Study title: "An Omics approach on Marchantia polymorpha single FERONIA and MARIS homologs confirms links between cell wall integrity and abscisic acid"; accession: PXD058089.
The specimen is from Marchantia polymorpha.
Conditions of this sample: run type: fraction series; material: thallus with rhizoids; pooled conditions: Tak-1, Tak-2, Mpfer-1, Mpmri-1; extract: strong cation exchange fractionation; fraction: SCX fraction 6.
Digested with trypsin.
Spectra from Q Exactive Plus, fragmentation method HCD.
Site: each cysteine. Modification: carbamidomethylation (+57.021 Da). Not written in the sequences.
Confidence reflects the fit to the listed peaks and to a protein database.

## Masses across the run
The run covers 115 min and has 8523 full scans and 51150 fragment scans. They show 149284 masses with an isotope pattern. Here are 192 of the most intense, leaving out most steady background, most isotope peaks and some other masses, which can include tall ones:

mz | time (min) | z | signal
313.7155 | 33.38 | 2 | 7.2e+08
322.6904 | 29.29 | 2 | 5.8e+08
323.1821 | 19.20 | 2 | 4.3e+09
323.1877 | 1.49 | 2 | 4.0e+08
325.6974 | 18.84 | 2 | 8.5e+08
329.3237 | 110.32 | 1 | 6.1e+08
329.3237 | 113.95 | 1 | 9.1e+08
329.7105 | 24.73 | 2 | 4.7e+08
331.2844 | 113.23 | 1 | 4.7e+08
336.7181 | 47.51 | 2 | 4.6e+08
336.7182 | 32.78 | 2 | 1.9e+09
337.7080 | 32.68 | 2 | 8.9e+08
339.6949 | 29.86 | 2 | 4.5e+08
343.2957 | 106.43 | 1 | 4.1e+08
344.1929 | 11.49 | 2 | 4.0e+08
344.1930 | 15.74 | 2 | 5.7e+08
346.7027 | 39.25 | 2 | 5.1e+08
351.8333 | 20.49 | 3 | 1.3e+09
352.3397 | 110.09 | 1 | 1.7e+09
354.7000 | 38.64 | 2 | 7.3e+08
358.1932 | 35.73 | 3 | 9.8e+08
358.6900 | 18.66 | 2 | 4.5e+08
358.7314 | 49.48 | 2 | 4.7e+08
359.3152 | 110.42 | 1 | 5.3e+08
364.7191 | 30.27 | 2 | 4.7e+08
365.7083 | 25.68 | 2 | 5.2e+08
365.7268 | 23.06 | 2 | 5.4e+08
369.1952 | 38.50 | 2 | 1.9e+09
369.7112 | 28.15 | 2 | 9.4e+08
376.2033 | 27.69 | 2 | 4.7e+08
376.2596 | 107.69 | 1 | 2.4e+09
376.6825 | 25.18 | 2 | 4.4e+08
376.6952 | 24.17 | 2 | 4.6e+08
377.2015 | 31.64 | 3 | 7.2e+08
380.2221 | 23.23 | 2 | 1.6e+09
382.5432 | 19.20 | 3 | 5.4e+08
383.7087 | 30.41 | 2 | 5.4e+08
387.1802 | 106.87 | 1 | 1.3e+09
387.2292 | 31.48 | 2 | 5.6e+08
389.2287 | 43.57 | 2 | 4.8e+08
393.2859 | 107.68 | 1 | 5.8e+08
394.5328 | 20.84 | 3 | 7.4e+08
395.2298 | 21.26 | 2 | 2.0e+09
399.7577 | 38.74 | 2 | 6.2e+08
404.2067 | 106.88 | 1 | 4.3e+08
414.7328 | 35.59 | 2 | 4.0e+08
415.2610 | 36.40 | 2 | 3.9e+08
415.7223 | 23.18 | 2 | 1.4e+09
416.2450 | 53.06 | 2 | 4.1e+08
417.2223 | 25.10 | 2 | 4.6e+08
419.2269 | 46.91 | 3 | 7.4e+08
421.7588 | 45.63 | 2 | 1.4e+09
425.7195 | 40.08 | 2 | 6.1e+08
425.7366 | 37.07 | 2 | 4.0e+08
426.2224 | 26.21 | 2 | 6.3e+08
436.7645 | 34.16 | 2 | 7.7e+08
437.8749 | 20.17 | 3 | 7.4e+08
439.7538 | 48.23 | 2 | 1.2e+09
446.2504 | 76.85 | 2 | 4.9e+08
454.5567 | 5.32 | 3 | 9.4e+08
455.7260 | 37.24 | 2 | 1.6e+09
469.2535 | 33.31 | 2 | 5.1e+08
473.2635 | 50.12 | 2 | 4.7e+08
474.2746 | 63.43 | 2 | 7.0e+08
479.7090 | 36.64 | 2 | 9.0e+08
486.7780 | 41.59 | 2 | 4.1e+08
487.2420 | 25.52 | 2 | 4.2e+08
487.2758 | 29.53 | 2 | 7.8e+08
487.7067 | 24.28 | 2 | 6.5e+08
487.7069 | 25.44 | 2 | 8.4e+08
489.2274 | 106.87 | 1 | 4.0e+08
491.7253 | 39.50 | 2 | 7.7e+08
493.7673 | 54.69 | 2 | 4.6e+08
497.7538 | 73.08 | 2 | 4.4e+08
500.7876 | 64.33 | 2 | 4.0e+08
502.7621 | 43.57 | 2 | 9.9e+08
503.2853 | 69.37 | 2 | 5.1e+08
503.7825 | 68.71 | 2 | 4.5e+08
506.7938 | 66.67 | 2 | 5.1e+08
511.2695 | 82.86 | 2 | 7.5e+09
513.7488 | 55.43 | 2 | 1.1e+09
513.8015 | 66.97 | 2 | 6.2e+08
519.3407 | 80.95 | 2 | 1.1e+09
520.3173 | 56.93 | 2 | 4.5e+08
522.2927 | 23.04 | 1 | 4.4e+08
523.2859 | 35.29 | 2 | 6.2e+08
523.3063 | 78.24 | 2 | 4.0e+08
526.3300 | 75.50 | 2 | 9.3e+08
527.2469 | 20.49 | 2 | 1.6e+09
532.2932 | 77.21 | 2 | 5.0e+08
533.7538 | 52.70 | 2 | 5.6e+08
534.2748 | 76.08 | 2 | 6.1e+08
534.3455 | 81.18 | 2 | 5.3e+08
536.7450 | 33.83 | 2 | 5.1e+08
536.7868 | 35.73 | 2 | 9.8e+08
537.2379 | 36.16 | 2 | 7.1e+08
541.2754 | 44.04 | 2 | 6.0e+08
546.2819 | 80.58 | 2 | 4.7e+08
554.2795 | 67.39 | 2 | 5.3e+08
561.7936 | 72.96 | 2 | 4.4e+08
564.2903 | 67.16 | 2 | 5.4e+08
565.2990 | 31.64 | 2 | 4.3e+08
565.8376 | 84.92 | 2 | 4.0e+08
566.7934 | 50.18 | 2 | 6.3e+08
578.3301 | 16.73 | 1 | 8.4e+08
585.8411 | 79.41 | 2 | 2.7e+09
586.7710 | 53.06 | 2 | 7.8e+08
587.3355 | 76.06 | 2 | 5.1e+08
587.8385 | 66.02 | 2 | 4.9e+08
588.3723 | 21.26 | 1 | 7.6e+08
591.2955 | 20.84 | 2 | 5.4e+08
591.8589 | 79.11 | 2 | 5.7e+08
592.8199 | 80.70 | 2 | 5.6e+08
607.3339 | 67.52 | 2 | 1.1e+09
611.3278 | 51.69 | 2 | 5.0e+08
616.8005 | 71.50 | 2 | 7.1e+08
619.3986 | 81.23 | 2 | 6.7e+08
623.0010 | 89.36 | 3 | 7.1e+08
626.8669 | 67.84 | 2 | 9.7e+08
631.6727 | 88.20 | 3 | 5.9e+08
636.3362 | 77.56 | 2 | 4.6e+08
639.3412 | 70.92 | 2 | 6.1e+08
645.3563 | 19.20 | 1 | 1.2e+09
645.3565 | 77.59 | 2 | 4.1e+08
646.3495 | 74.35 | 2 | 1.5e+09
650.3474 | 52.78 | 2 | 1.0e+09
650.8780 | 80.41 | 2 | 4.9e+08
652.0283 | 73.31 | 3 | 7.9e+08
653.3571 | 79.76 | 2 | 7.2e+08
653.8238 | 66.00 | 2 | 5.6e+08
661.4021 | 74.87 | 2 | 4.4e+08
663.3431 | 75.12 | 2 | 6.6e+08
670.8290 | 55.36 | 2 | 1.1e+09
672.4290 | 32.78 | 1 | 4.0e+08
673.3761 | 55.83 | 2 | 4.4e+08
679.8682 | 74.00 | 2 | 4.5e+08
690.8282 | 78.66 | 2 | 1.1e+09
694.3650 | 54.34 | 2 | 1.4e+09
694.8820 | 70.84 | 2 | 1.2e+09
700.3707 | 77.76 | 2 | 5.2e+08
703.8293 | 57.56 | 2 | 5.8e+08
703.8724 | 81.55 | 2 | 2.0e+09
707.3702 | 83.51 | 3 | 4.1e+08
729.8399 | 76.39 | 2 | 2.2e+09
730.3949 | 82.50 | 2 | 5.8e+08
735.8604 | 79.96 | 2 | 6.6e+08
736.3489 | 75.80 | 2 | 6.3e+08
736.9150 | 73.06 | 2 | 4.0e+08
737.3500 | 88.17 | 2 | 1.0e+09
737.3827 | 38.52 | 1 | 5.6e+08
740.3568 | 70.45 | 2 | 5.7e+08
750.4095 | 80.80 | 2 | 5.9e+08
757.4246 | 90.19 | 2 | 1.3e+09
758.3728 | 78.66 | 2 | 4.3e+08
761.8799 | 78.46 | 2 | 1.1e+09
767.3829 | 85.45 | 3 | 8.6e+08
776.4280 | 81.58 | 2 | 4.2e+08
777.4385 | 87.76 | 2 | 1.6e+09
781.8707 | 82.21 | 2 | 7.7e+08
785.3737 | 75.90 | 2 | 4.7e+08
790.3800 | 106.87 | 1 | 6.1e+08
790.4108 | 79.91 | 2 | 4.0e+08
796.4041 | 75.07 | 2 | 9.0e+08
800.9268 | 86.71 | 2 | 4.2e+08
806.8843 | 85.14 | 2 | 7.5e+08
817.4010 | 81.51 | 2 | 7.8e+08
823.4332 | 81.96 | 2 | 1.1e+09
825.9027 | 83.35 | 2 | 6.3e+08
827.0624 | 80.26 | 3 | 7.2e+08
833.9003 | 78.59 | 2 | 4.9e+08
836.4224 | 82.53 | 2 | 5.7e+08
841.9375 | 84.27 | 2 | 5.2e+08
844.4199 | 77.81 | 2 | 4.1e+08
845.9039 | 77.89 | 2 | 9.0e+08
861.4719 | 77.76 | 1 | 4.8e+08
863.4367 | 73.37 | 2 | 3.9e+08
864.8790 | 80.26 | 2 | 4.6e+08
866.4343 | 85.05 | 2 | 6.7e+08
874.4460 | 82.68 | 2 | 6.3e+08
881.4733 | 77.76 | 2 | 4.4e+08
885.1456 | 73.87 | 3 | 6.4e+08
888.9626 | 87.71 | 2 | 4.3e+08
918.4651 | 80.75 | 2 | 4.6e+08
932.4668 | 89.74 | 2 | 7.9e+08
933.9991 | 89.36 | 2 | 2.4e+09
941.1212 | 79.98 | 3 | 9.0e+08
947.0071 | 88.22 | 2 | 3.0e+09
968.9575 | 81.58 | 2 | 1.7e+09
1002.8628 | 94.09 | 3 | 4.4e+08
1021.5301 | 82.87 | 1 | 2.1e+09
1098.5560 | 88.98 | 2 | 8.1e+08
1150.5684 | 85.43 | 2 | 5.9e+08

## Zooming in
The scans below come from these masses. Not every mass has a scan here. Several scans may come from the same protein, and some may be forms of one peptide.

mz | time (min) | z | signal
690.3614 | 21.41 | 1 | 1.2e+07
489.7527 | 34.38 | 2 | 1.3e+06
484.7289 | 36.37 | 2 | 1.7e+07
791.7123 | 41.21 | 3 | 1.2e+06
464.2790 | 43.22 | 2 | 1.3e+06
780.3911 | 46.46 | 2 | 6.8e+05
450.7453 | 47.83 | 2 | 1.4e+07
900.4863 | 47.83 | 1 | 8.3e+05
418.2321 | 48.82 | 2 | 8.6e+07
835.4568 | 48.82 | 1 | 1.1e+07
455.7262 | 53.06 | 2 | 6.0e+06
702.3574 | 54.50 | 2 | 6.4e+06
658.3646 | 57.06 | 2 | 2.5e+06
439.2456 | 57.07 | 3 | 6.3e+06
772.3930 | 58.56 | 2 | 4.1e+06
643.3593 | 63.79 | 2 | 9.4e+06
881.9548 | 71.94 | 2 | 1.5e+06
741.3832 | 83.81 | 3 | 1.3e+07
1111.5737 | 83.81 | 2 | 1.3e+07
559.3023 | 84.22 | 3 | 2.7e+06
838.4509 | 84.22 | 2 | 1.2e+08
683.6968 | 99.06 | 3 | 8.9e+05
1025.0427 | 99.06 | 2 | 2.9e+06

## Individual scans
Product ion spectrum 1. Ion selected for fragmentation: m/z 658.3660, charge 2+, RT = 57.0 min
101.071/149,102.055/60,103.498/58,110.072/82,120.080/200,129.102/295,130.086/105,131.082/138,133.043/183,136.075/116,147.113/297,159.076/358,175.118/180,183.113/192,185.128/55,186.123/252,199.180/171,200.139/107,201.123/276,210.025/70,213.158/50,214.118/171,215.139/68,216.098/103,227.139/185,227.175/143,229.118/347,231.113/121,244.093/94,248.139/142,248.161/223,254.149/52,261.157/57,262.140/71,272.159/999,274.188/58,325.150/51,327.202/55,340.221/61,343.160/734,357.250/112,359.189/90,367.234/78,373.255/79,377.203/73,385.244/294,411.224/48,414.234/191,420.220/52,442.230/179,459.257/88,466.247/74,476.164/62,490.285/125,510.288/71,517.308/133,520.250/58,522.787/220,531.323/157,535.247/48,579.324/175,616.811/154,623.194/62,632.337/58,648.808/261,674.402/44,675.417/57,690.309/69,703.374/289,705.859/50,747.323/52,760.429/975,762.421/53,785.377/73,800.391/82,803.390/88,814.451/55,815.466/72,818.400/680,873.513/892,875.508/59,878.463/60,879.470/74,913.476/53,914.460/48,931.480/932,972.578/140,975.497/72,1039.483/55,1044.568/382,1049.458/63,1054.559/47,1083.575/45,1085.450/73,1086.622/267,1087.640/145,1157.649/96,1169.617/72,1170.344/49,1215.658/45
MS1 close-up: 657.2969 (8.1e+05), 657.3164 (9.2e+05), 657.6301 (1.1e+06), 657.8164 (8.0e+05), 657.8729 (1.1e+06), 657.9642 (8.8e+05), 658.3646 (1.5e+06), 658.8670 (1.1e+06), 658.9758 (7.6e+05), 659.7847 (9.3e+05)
Candidate: SALLLDADRVDK (99%)
Labelled peaks: y1-H2O (129.102), y1-NH3 (130.086), a2 (131.082), y1 (147.113), b2 (159.076), b3-H2O (254.149), y2 (262.140), b3 (272.159), a4 (357.250), b4-H2O (367.234), b4 (385.244), y8^2 (466.247), y4 (517.308), y9^2 (522.787), y10^2 (579.324), y5 (632.337), y6 (703.374), y7-H2O (800.391), y7 (818.400), y8-H2O (913.476), y8-NH3 (914.460), y8 (931.480), y9 (1044.568), y10 (1157.649), b11 (1169.617)

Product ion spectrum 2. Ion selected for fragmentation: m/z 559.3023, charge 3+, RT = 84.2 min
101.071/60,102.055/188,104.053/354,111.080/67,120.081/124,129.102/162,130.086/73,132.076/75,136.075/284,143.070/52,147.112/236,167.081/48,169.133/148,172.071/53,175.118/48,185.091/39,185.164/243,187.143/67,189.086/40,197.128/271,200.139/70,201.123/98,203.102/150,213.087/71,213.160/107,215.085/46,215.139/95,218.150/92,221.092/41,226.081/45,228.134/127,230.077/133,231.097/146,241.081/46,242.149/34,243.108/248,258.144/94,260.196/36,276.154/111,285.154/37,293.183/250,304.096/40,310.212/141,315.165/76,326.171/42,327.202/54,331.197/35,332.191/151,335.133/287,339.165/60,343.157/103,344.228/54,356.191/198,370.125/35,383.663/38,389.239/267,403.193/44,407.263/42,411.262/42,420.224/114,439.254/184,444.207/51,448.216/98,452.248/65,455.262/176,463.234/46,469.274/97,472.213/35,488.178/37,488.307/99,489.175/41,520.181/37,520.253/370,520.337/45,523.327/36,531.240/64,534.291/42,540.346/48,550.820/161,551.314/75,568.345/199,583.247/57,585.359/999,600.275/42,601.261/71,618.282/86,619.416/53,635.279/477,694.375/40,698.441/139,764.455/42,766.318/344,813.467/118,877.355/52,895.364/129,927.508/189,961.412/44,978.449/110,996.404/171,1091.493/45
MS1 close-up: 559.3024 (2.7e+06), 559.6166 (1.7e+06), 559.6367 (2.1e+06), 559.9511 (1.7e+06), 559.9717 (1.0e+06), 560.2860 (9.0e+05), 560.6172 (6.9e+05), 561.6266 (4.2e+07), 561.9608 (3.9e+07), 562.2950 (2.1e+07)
Candidate: YGNLSTLNDIPVLEK (99%)
Labelled peaks: E immonium (102.055), y1-H2O (129.102), y1-NH3 (130.086), Y immonium (136.075), y1 (147.112), b2 (221.092), y2-H2O (258.144), y2 (276.154), int(GNL) (285.154), y5^2 (293.183), int(IPV) (310.212), int(NLS) (315.165), int(DIP) (326.171), b3 (335.133), int(LND) (343.157), y3 (389.239), a4 (420.224), int(PVLE) (439.254), int(TLND) (444.207), b4 (448.216), y4 (488.307), y5 (585.359), b6-H2O (618.282), y6 (698.441), y7 (813.467), y8 (927.508), b9-NH3 (961.412), b9 (978.449)

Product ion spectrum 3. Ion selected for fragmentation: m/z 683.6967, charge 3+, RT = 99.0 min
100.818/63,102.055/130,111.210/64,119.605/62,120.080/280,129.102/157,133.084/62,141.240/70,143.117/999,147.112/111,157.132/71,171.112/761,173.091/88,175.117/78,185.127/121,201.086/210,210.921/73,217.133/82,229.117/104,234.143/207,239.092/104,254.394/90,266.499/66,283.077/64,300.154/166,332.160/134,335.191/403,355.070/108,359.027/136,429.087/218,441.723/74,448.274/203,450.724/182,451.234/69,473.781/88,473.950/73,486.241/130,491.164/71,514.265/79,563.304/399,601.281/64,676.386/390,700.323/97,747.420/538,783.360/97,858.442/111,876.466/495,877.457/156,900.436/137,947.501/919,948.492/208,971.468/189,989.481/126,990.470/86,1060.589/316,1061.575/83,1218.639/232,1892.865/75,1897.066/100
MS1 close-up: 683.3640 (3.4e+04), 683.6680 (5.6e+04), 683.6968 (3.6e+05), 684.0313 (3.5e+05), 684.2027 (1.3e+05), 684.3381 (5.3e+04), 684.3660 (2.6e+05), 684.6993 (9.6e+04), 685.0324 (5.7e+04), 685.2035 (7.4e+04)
Candidate: AVESPFSLSAIAEALDITSK (99%)
Labelled peaks: E immonium (102.055), F immonium (120.080), y1-H2O (129.102), a2 (143.117), y1 (147.112), int(AI-CO) (157.132), b2 (171.112), int(AE-CO) (173.091), int(AI) (185.127), int(AE) (201.086), int(VE) (229.117), y2 (234.143), b3 (300.154), int(SPF) (332.160), y3 (335.191), y4 (448.274), y5 (563.304), y6 (676.386), b7-H2O (700.323), y7 (747.420), y8-H2O (858.442), y8 (876.466), b9-H2O (900.436), y9 (947.501), b10-H2O (971.468), b10 (989.481), y10 (1060.589), y12 (1218.639)

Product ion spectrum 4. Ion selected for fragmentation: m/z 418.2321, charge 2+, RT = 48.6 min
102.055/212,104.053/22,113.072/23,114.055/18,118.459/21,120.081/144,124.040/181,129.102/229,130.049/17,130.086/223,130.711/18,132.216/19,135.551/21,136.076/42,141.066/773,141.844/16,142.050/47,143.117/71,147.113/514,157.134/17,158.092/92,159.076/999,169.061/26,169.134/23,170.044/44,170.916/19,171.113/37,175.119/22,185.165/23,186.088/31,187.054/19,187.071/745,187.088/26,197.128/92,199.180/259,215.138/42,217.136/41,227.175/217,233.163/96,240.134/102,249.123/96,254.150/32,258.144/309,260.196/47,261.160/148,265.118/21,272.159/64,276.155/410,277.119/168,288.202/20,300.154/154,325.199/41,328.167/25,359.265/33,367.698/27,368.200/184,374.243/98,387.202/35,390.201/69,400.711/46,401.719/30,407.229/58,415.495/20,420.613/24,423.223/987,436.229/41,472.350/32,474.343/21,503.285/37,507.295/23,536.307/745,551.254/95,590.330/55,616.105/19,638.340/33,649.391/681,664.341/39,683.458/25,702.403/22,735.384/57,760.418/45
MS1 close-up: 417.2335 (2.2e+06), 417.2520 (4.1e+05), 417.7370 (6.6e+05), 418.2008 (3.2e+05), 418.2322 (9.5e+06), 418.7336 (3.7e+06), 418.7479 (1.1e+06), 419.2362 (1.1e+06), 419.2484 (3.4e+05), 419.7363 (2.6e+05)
Candidate: GEIIFEK (85%)
Labelled peaks: E immonium (102.055), F immonium (120.081), y1-H2O (129.102), y1-NH3 (130.086), y1 (147.113), a2 (159.076), b2-H2O (169.061), b2 (187.071), int(II-CO) (199.180), int(II) (227.175), int(IF-CO) (233.163), int(FE-CO) (249.123), y2-H2O (258.144), int(IF) (261.160), a3 (272.159), y2 (276.155), int(FE) (277.119), b3 (300.154), y5^2 (325.199), int(IIF) (374.243), int(IFE) (390.201), y3 (423.223), int(EIIF) (503.285), y4 (536.307), y5 (649.391), y6-H2O (760.418)

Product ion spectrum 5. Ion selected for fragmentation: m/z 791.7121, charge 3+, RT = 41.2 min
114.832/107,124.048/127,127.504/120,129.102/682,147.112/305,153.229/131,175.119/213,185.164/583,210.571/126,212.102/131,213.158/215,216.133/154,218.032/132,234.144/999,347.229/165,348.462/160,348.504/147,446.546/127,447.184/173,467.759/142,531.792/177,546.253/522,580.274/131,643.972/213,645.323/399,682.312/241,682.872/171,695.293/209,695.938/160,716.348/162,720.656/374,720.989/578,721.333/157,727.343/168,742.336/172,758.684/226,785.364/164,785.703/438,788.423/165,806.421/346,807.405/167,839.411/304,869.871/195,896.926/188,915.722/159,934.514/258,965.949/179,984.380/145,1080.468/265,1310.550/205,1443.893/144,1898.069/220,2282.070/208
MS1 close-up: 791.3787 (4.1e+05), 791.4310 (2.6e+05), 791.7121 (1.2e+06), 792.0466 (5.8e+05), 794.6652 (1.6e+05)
Candidate: VIDDHDGTAQEEGAKGDVSTISK via the M+1 peak (90%)
Labelled peaks: y1-H2O (129.102), y1 (147.112), a2 (185.164), b2 (213.158), y2-H2O (216.133), y2 (234.144), y3 (347.229), y9^2 (467.759), y11^2 (531.792), b5 (580.274), y20^3 (682.312), b6 (695.293), y14-NH3^2 (716.348), y21^3 (720.656), y21^3 isotope (720.989), parent-H2O^3 (785.364), parent-NH3^3 (785.703), y8-H2O (788.423), y8 (806.421), y17^2 (839.411), b17^2 (869.871), y18^2 (896.926), y9 (934.514), y21^2 (1080.468), b12 (1310.550)

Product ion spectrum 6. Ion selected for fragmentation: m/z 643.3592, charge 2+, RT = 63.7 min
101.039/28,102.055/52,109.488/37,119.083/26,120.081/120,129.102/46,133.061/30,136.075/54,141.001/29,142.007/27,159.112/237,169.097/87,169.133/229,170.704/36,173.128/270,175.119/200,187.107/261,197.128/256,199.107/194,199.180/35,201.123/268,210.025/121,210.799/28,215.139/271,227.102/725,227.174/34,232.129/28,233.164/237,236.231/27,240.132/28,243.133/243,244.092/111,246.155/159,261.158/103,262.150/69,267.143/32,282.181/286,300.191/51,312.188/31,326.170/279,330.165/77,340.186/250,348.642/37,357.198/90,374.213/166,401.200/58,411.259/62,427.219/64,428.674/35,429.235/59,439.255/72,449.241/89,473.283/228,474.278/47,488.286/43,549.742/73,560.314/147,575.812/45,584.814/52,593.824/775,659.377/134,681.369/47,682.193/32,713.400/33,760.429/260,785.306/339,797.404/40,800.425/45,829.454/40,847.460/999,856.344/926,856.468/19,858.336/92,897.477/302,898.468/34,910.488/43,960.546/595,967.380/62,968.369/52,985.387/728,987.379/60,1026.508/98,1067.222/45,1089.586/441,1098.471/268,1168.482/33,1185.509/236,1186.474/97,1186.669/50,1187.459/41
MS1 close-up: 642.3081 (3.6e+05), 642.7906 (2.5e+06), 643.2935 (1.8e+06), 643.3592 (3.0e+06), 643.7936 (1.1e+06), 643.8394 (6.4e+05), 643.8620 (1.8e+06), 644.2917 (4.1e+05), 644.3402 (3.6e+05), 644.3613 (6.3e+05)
Candidate: VPEISTVNAISR (99%)
Labelled peaks: E immonium (102.055), a2 (169.133), y1 (175.119), b2 (197.128), y2 (262.150), b3 (326.170), int(EIS) (330.165), int(PEI) (340.186), a4 (411.259), int(PEIS) (427.219), b4 (439.255), y5 (560.314), y11-H2O^2 (584.814), y11^2 (593.824), y6 (659.377), y7 (760.429), y8-H2O (829.454), y8 (847.460), y9 (960.546), y10 (1089.586)

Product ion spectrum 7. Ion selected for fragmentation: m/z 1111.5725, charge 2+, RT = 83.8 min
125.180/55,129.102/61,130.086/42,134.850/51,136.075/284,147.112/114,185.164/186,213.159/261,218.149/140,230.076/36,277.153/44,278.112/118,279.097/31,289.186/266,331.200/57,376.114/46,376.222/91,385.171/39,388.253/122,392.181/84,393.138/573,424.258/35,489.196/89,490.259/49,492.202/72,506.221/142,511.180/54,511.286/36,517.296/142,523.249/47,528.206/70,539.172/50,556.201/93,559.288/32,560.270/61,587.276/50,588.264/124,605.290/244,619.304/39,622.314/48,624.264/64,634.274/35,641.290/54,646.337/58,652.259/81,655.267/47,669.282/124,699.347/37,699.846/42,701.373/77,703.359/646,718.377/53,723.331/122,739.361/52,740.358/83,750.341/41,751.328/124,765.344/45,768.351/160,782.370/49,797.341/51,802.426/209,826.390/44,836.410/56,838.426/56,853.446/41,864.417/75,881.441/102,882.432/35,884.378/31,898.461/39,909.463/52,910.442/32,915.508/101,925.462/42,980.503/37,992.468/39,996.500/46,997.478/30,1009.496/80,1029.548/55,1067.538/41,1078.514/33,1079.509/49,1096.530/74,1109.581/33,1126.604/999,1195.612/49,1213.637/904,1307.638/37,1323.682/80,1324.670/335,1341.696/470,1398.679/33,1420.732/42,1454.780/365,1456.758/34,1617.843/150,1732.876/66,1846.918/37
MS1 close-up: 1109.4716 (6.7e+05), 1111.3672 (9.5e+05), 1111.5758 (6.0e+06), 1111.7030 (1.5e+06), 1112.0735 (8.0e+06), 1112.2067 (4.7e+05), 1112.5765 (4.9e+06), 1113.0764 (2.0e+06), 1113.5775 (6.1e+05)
Candidate: LVYNDYLQSPNLVGEEVAAK (99%)
Labelled peaks: y1-H2O (129.102), y1-NH3 (130.086), Y immonium (136.075), y1 (147.112), a2 (185.164), b2 (213.159), y2 (218.149), int(ND) (230.076), int(YL) (277.153), int(YN) (278.112), int(DY) (279.097), y3 (289.186), b3 (376.222), y4 (388.253), int(DYL) (392.181), int(YND) (393.138), b4 (490.259), int(NDYL) (506.221), y5 (517.296), int(YNDY) (556.201), b5-H2O (587.276), b5-NH3 (588.264), b5 (605.290), y6 (646.337), y7 (703.359), a6 (740.358), b6-H2O (750.341), b6-NH3 (751.328), b6 (768.351), y8 (802.426), a7 (853.446), b7-NH3 (864.417), b7 (881.441), y9 (915.508), b8-NH3 (992.468), b8 (1009.496), y10 (1029.548), b9-H2O (1078.514), b9-NH3 (1079.509), b9 (1096.530), y11-NH3 (1109.581), y11 (1126.604), y12 (1213.637), y13-H2O (1323.682), y13-NH3 (1324.670), y13 (1341.696), y14 (1454.780), y15 (1617.843), y16 (1732.876), y17 (1846.918)

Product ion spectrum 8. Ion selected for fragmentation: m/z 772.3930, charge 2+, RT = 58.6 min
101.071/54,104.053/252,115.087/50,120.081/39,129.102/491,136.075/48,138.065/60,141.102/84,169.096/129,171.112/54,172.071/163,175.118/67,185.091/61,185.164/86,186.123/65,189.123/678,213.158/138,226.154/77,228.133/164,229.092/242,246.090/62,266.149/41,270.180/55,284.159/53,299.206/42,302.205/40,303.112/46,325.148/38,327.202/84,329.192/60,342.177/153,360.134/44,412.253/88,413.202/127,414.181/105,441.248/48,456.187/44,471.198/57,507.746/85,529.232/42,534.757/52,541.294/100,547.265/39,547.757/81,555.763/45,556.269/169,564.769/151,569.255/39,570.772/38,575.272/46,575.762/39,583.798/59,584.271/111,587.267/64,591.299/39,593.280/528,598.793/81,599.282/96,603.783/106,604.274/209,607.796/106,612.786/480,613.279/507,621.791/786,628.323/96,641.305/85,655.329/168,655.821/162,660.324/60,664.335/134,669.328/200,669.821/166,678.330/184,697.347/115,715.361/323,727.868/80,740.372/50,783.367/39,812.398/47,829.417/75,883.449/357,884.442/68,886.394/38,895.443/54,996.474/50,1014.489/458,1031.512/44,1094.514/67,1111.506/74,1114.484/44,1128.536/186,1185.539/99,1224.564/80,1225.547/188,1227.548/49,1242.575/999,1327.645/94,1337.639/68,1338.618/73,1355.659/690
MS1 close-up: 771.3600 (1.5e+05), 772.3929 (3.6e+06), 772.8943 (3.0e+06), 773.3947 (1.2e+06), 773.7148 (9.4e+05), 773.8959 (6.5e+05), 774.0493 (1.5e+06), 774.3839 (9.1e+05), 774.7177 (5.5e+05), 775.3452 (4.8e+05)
Candidate: KPSVESSPAMNGGLVA (99%)
Labelled peaks: M immonium (104.053), int(PA-CO) (141.102), int(PA) (169.096), y2-H2O (171.112), int(NG) (172.071), int(PS) (185.091), int(LV-CO) (185.164), y2 (189.123), int(LV) (213.158), b2 (226.154), int(GGL) (228.133), int(NGG) (229.092), int(MN) (246.090), int(PSV-H2O) (266.149), int(GLV) (270.180), int(PSV) (284.159), y3 (302.205), int(MNG) (303.112), int(GGLV) (327.202), int(NGGL) (342.177), int(MNGG) (360.134), b4 (412.253), int(PSVE) (413.202), int(PAMN) (414.181), int(PAMNG) (471.198), b10^2 (507.746), b5 (541.294), b11-H2O^2 (555.763), b11^2 (564.769), b12-H2O^2 (584.271), int(PSVESS) (587.267), b12^2 (593.280), b13-H2O^2 (612.786), b13-NH3^2 (613.279), b13^2 (621.791), b6 (628.323), b14-H2O^2 (669.328), b14-NH3^2 (669.821), b14^2 (678.330), b7-H2O (697.347), b7 (715.361), b15^2 (727.868), y9-NH3 (812.398), y9 (829.417), b9 (883.449), b10-H2O (996.474), b10 (1014.489), b11-NH3 (1111.506), b11 (1128.536), b12 (1185.539), b13-H2O (1224.564), b13-NH3 (1225.547), b13 (1242.575), b14-H2O (1337.639), b14-NH3 (1338.618), b14 (1355.659)

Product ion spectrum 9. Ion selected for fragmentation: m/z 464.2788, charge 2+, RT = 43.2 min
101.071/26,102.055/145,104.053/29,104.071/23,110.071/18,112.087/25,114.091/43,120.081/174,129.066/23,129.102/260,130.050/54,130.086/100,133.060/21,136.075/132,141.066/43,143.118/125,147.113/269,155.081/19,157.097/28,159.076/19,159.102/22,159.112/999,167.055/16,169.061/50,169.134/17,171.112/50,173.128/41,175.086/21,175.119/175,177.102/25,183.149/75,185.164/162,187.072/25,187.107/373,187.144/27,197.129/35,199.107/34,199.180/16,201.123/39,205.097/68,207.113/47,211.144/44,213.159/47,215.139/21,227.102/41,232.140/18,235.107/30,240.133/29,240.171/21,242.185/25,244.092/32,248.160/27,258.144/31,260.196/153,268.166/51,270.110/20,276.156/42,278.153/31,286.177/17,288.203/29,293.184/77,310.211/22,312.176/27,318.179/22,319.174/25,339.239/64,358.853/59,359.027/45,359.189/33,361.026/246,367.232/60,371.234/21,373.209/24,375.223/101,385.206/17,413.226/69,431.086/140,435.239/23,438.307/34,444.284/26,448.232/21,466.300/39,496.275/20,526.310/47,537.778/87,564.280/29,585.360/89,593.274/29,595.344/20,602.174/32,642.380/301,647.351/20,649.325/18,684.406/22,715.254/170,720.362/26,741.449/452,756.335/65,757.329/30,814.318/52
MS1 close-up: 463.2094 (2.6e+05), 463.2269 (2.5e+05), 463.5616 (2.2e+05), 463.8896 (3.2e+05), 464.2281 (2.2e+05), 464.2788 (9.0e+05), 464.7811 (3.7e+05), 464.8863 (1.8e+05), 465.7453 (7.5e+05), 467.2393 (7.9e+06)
Candidate: SVVGPIVEK (99%)
Labelled peaks: E immonium (102.055), y1-H2O (129.102), y1-NH3 (130.086), y1 (147.113), a2 (159.112), b2 (187.107), y2-H2O (258.144), b3-H2O (268.166), y2 (276.156), b3 (286.177), y5^2 (293.184), int(PIV) (310.211), int(VGPI) (367.232), y3 (375.223), y5 (585.360), y6 (642.380), y7 (741.449)

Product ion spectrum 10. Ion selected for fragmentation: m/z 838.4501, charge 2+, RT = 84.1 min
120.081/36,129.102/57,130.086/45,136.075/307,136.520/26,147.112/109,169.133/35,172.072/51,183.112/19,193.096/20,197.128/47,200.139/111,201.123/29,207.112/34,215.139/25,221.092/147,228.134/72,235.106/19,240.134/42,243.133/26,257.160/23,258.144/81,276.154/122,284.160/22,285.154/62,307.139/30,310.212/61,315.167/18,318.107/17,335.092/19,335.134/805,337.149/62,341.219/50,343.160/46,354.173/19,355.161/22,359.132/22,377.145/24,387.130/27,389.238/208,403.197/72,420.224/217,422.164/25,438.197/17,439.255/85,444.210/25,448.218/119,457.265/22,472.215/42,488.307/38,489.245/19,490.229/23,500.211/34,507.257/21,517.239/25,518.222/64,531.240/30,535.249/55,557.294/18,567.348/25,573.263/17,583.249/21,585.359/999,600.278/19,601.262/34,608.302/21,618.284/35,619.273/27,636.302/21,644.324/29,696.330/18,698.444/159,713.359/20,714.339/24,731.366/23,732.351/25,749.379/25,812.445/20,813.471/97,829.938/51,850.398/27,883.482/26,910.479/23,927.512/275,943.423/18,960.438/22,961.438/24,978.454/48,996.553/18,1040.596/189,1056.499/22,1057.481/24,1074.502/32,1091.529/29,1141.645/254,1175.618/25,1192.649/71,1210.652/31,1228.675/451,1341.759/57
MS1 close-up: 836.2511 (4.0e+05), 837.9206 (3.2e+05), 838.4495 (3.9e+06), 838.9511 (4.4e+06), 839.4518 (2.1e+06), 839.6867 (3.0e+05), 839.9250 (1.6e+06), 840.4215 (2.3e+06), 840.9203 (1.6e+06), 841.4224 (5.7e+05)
The same neutral mass as scan 2, in a different charge state and at about the same time. Shared peaks include scan 2's y1, y2, y3, y4, y5, y6, y7 and y8.
Candidate: YGNLSTLNDIPVLEK (99%)
Labelled peaks: y1-H2O (129.102), y1-NH3 (130.086), Y immonium (136.075), y1 (147.112), int(PV-CO) (169.133), int(GN) (172.072), int(LS-H2O) (183.112), a2 (193.096), int(PV) (197.128), int(NL-CO) (200.139), int(LS) (201.123), int(TL) (215.139), b2 (221.092), int(NL) (228.134), int(LE) (243.133), y2-H2O (258.144), y2 (276.154), int(GNL) (285.154), a3 (307.139), int(IPV) (310.212), int(NLS) (315.167), b3-NH3 (318.107), b3 (335.134), int(LND) (343.160), y3 (389.238), a4 (420.224), int(PVLE) (439.255), int(TLND) (444.210), b4 (448.218), y4 (488.307), a5 (507.257), b5-H2O (517.239), b5-NH3 (518.222), b5 (535.249), y5-H2O (567.348), y5 (585.359), a6 (608.302), b6-H2O (618.284), b6-NH3 (619.273), b6 (636.302), y6 (698.444), b7-H2O (731.366), b7-NH3 (732.351), b7 (749.379), y7 (813.471), parent-NH3^2 (829.938), y8-NH3 (910.479), y8 (927.512), b9-H2O (960.438), b9-H2O isotope (961.438), b9 (978.454), y9 (1040.596), b10-NH3 (1074.502), b10 (1091.529), y10 (1141.645), y11 (1228.675), y12 (1341.759)

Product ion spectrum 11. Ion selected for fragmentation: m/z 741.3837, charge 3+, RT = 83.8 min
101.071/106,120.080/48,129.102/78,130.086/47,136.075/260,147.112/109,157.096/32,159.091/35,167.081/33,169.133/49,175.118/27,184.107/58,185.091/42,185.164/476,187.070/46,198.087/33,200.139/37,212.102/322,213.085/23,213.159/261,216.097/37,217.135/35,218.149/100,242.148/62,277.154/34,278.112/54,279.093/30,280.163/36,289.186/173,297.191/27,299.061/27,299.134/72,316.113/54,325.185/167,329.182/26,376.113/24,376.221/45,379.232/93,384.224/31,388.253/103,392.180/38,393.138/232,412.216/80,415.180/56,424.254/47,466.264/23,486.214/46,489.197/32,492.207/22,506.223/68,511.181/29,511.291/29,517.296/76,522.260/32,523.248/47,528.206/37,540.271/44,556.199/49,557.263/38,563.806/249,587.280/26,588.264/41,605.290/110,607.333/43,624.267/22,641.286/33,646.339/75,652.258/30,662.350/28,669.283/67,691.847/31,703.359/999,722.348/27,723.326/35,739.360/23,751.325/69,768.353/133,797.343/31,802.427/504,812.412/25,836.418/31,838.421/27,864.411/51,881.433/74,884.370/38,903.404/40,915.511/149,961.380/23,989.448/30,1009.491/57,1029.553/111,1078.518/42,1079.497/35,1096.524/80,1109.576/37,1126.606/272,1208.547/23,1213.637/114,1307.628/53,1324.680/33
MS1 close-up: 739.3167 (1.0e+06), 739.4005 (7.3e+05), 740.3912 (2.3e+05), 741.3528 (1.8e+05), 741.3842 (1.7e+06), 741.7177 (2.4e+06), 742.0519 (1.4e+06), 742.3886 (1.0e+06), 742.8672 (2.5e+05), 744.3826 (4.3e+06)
Same neutral mass as scan 7, at another charge and at about the same time. The peaks in common include that scan's y5, y6, y7, y8, y9, y10, y11 and y12.
Candidate: LVYNDYLQSPNLVGEEVAAK (99%)
Labelled peaks: Q immonium (101.071), y1-H2O (129.102), y1-NH3 (130.086), Y immonium (136.075), y1 (147.112), int(VG) (157.096), int(SP-H2O) (167.081), int(PN-CO) (184.107), int(SP) (185.091), a2 (185.164), int(GE) (187.070), int(QS-H2O) (198.087), y2-H2O (200.139), int(PN) (212.102), b2 (213.159), int(QS) (216.097), y2 (218.149), int(LQ) (242.148), int(YL) (277.154), int(YN) (278.112), y3 (289.186), int(SPN) (299.134), int(GEE) (316.113), int(PNL) (325.185), int(LQS) (329.182), b3 (376.221), int(NLVG) (384.224), y4 (388.253), int(DYL) (392.180), int(YND) (393.138), int(SPNL) (412.216), int(VGEE) (415.180), int(PNLV) (424.254), int(VYND) (492.207), int(NDYL) (506.223), y5 (517.296), int(YNDY) (556.199), y11^2 (563.806), b5-H2O (587.280), b5-NH3 (588.264), b5 (605.290), y6 (646.339), y13-H2O^2 (662.350), y7 (703.359), b6-NH3 (751.325), b6 (768.353), y8 (802.427), b7-NH3 (864.411), b7 (881.433), y9 (915.511), b8 (1009.491), y10 (1029.553), b9-H2O (1078.518), b9-NH3 (1079.497), b9 (1096.524), y11-NH3 (1109.576), y11 (1126.606), y12 (1213.637), b11 (1307.628), y13-NH3 (1324.680)

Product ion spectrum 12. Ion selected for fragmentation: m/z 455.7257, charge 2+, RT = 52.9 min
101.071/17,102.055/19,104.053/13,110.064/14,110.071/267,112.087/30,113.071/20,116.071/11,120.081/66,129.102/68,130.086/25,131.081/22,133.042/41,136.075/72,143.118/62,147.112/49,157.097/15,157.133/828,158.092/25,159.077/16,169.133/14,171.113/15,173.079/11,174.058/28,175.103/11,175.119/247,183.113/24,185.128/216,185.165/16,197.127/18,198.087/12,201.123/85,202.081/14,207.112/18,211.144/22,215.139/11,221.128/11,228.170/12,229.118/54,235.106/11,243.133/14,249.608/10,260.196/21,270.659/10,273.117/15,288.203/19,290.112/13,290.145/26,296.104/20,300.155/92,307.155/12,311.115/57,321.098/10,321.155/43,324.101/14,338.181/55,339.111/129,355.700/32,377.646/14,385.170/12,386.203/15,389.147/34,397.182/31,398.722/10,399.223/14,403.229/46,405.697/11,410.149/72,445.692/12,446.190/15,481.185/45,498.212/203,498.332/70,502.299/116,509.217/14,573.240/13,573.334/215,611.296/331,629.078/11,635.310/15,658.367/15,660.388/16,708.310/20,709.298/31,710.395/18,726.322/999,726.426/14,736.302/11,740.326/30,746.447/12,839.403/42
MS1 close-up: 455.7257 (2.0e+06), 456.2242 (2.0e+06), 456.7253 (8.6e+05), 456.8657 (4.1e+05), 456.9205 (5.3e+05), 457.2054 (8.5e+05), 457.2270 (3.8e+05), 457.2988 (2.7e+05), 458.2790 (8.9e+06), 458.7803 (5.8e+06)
Candidate: ALDLCYR (99%)
Labelled peaks: R-NH3 immonium (112.087), C(cam) immonium (133.042), Y immonium (136.075), a2 (157.133), y1-NH3 (158.092), y1 (175.119), b2 (185.128), int(LD-CO) (201.123), int(LD) (229.118), int(CY-CO) (296.104), b3 (300.155), y2-NH3 (321.155), int(CY) (324.101), y2 (338.181), int(DLC) (389.147), y3-NH3 (481.185), y3 (498.212), y4 (611.296), y5-H2O (708.310), y5-NH3 (709.298), y5 (726.322), y6 (839.403)

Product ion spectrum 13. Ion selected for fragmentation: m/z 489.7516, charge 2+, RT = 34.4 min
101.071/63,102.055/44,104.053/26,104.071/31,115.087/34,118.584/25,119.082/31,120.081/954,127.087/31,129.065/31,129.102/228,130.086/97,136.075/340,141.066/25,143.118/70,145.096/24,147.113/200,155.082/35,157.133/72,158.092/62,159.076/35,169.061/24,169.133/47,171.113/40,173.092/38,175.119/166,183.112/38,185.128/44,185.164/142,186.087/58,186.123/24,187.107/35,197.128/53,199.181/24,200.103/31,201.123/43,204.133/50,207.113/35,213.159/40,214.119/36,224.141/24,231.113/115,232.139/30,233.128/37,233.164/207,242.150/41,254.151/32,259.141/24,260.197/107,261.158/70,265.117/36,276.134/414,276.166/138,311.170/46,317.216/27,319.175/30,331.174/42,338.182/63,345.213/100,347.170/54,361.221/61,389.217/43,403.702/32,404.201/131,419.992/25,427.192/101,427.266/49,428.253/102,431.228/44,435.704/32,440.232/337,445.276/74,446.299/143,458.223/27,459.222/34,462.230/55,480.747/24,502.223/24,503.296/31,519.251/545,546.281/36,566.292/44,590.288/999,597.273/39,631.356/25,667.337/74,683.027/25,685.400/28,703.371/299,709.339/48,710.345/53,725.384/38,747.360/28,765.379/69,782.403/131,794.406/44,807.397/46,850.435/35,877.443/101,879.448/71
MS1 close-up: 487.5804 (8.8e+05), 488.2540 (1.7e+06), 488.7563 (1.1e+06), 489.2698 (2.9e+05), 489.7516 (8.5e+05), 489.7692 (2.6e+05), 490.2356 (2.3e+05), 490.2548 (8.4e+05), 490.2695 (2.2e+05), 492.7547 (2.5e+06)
Candidate: GAFIAGGETR (99%)
Labelled peaks: a2 (101.071), E immonium (102.055), F immonium (120.081), b2 (129.065), int(IA-CO) (157.133), y1-NH3 (158.092), y1 (175.119), int(IA) (185.128), int(AGG) (186.087), int(FI-CO) (233.164), int(IAG) (242.150), y2-NH3 (259.141), int(FI) (261.158), b3 (276.134), y2 (276.166), a4 (361.221), b4 (389.217), y4 (462.230), parent-H2O^2 (480.747), y5-NH3 (502.223), y5 (519.251), y6 (590.288), y7 (703.371), y8 (850.435)

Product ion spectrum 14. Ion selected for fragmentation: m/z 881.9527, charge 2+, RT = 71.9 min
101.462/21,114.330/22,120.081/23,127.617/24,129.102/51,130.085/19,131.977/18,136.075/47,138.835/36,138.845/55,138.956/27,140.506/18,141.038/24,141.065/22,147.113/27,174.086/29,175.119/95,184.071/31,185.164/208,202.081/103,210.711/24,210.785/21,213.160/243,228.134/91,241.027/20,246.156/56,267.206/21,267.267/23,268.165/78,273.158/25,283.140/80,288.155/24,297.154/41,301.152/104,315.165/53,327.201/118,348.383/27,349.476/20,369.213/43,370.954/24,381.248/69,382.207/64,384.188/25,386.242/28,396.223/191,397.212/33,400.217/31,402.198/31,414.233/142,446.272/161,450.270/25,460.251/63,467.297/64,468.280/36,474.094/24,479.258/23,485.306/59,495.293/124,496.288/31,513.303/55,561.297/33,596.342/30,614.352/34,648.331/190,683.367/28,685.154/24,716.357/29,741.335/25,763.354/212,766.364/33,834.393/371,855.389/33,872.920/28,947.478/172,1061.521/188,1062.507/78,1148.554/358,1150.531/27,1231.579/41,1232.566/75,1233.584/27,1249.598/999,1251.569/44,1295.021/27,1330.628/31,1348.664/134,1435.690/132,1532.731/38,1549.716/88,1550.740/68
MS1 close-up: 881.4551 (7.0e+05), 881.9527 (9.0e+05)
Candidate: VLNSVTSNLADSDSLAR via the M+1 peak (99%)
Labelled peaks: int(NS-CO) (174.086), y1 (175.119), int(NS-H2O) (184.071), a2 (185.164), int(NS) (202.081), b2 (213.160), int(LN) (228.134), y2 (246.156), int(NSV-H2O) (283.140), int(SVT) (288.155), int(LNS-H2O) (297.154), int(NSV) (301.152), int(LNS) (315.165), b3 (327.201), a4 (386.242), b4-H2O (396.223), b4-NH3 (397.212), int(NSVT) (402.198), b4 (414.233), y4 (446.272), a5 (485.306), b5-H2O (495.293), b5 (513.303), y5 (561.297), b6-H2O (596.342), b6 (614.352), y6 (648.331), b7-H2O (683.367), y7 (763.354), y15-H2O^2 (766.364), y8 (834.393), y9 (947.478), y10 (1061.521), y11 (1148.554), y12-H2O (1231.579), y12-NH3 (1232.566), y12 (1249.598), y13 (1348.664), y14 (1435.690), y15-NH3 (1532.731)

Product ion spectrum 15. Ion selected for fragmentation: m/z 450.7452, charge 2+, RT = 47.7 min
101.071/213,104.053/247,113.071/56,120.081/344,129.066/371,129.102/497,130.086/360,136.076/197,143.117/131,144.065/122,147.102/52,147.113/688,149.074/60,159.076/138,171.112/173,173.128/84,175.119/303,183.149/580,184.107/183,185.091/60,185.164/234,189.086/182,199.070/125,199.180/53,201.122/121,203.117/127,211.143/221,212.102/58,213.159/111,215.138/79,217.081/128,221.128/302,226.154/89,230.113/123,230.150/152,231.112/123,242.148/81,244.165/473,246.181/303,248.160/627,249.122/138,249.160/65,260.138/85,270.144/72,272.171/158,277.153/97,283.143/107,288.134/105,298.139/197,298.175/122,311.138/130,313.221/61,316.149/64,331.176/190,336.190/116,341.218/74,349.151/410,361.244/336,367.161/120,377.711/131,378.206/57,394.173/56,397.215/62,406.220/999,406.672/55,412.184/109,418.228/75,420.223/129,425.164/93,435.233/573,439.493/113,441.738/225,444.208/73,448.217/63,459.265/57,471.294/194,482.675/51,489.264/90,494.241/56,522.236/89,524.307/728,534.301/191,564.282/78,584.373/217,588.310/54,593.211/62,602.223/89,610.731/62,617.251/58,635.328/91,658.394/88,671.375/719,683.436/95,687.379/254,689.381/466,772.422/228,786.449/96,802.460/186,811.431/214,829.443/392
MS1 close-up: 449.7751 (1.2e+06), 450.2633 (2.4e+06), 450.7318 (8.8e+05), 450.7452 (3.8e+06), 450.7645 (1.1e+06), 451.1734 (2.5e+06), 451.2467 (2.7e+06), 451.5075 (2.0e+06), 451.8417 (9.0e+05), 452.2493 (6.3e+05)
Candidate: AGTFYLTK (99%)
Labelled peaks: a2 (101.071), F immonium (120.081), b2 (129.066), y1-H2O (129.102), y1-NH3 (130.086), Y immonium (136.076), y1 (147.113), b3-H2O (212.102), b3 (230.113), y2-H2O (230.150), y2 (248.160), y5^2 (336.190), y3 (361.244), y6-H2O^2 (377.711), y6-NH3^2 (378.206), int(TFY-H2O) (394.173), y7-H2O^2 (406.220), int(TFY) (412.184), parent-H2O^2 (441.738), b5-H2O (522.236), y4 (524.307), y5 (671.375), y6 (772.422), y7-H2O (811.431), y7 (829.443)
Further peaks fit a co-eluting peptide: IVVELNGR (2+, m/z 450.27): y1 (175.119), b2 (213.159), y4 (459.265), y5 (588.310), y6 (687.379), y7 (786.449)

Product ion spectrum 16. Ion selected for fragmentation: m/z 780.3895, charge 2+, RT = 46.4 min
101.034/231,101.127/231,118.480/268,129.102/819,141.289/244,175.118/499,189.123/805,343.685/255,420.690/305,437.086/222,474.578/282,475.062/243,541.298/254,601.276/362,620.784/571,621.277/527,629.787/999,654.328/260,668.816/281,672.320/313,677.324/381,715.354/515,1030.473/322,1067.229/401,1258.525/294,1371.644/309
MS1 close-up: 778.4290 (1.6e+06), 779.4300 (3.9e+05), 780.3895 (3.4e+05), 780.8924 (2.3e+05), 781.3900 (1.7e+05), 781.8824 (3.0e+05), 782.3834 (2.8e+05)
Relative to scan 8, the neutral mass is about 15.99 Da heavier. The peaks in common include that scan's b5, b7 and y2. Moved by the same mass, divided by the ion's charge: scan 8's b10 to 1030.473, b12^2 to 601.276, b13^2 to 629.787, b14 to 1371.644.
Candidate: KPSVESSPAM(ox)NGGLVA (90%)
Labelled peaks: y2 (189.123), b5 (541.298), b12^2 (601.276), b13-H2O^2 (620.784), b13-NH3^2 (621.277), b13^2 (629.787), y7 (677.324), b7 (715.354), b10 (1030.473), b14 (1371.644)

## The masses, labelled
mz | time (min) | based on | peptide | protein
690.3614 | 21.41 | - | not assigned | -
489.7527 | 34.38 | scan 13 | GAFIAGGETR | Peptidase M16 C-terminal domain-containing protein (A0AAF6BXV2)
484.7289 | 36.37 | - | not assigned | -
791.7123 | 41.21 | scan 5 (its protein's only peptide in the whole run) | VIDDHDGTAQEEGAKGDVSTISK via the M+1 peak | Uncharacterized protein (A0A176WCE6) (rests on one peptide)
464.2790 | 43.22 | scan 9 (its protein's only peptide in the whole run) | SVVGPIVEK | Uncharacterized protein (A0A176W679) (rests on one peptide)
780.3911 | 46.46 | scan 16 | KPSVESSPAM(ox)NGGLVA | Hydroxymethylglutaryl-CoA synthase (A0AAF6BCQ0)
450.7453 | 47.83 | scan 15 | AGTFYLTK | Hydroxymethylglutaryl-CoA synthase (A0AAF6BCQ0)
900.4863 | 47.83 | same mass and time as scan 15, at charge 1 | AGTFYLTK | Hydroxymethylglutaryl-CoA synthase (A0AAF6BCQ0)
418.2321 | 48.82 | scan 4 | GEIIFEK | 50S ribosomal protein L31 (A0A176WNA1)
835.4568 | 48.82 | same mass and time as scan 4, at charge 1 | GEIIFEK | 50S ribosomal protein L31 (A0A176WNA1)
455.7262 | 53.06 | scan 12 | ALDLCYR | Hydroxymethylglutaryl-CoA synthase (A0AAF6BCQ0)
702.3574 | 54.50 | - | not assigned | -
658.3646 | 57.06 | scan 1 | SALLLDADRVDK | 50S ribosomal protein L31 (A0A176WNA1)
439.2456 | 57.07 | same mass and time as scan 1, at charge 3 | SALLLDADRVDK | 50S ribosomal protein L31 (A0A176WNA1)
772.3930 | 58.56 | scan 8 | KPSVESSPAMNGGLVA | Hydroxymethylglutaryl-CoA synthase (A0AAF6BCQ0)
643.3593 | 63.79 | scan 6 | VPEISTVNAISR | Peptidase M16 C-terminal domain-containing protein (A0AAF6BXV2)
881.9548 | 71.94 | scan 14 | VLNSVTSNLADSDSLAR via the M+1 peak | Peptidase M16 C-terminal domain-containing protein (A0AAF6BXV2)
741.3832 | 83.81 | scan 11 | LVYNDYLQSPNLVGEEVAAK | Hydroxymethylglutaryl-CoA synthase (A0AAF6BCQ0)
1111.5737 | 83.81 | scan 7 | LVYNDYLQSPNLVGEEVAAK | Hydroxymethylglutaryl-CoA synthase (A0AAF6BCQ0)
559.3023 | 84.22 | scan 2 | YGNLSTLNDIPVLEK | 50S ribosomal protein L31 (A0A176WNA1)
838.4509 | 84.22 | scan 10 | YGNLSTLNDIPVLEK | 50S ribosomal protein L31 (A0A176WNA1)
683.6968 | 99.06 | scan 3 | AVESPFSLSAIAEALDITSK | Hydroxymethylglutaryl-CoA synthase (A0AAF6BCQ0)
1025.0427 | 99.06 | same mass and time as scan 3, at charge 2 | AVESPFSLSAIAEALDITSK | Hydroxymethylglutaryl-CoA synthase (A0AAF6BCQ0)

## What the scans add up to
- Scans 1, 2, 4 and 10: 3 peptides of 50S ribosomal protein L31 (AXG93_167s1390, A0A176WNA1). These scans cover residues 89-100 and 105-126 of its 137 residues.
- Scans 3, 7, 8, 11, 12, 15 and 16: 5 peptides of Hydroxymethylglutaryl-CoA synthase (Mp_4g22640, A0AAF6BCQ0). These scans cover residues 220-226, 265-284, 376-395, 434-441 and 453-468 of its 468 residues.
- Scans 6, 13 and 14: 3 peptides of Peptidase M16 C-terminal domain-containing protein (Mp_7g09700, A0AAF6BXV2). These scans cover residues 424-435, 574-583 and 597-613 of its 715 residues.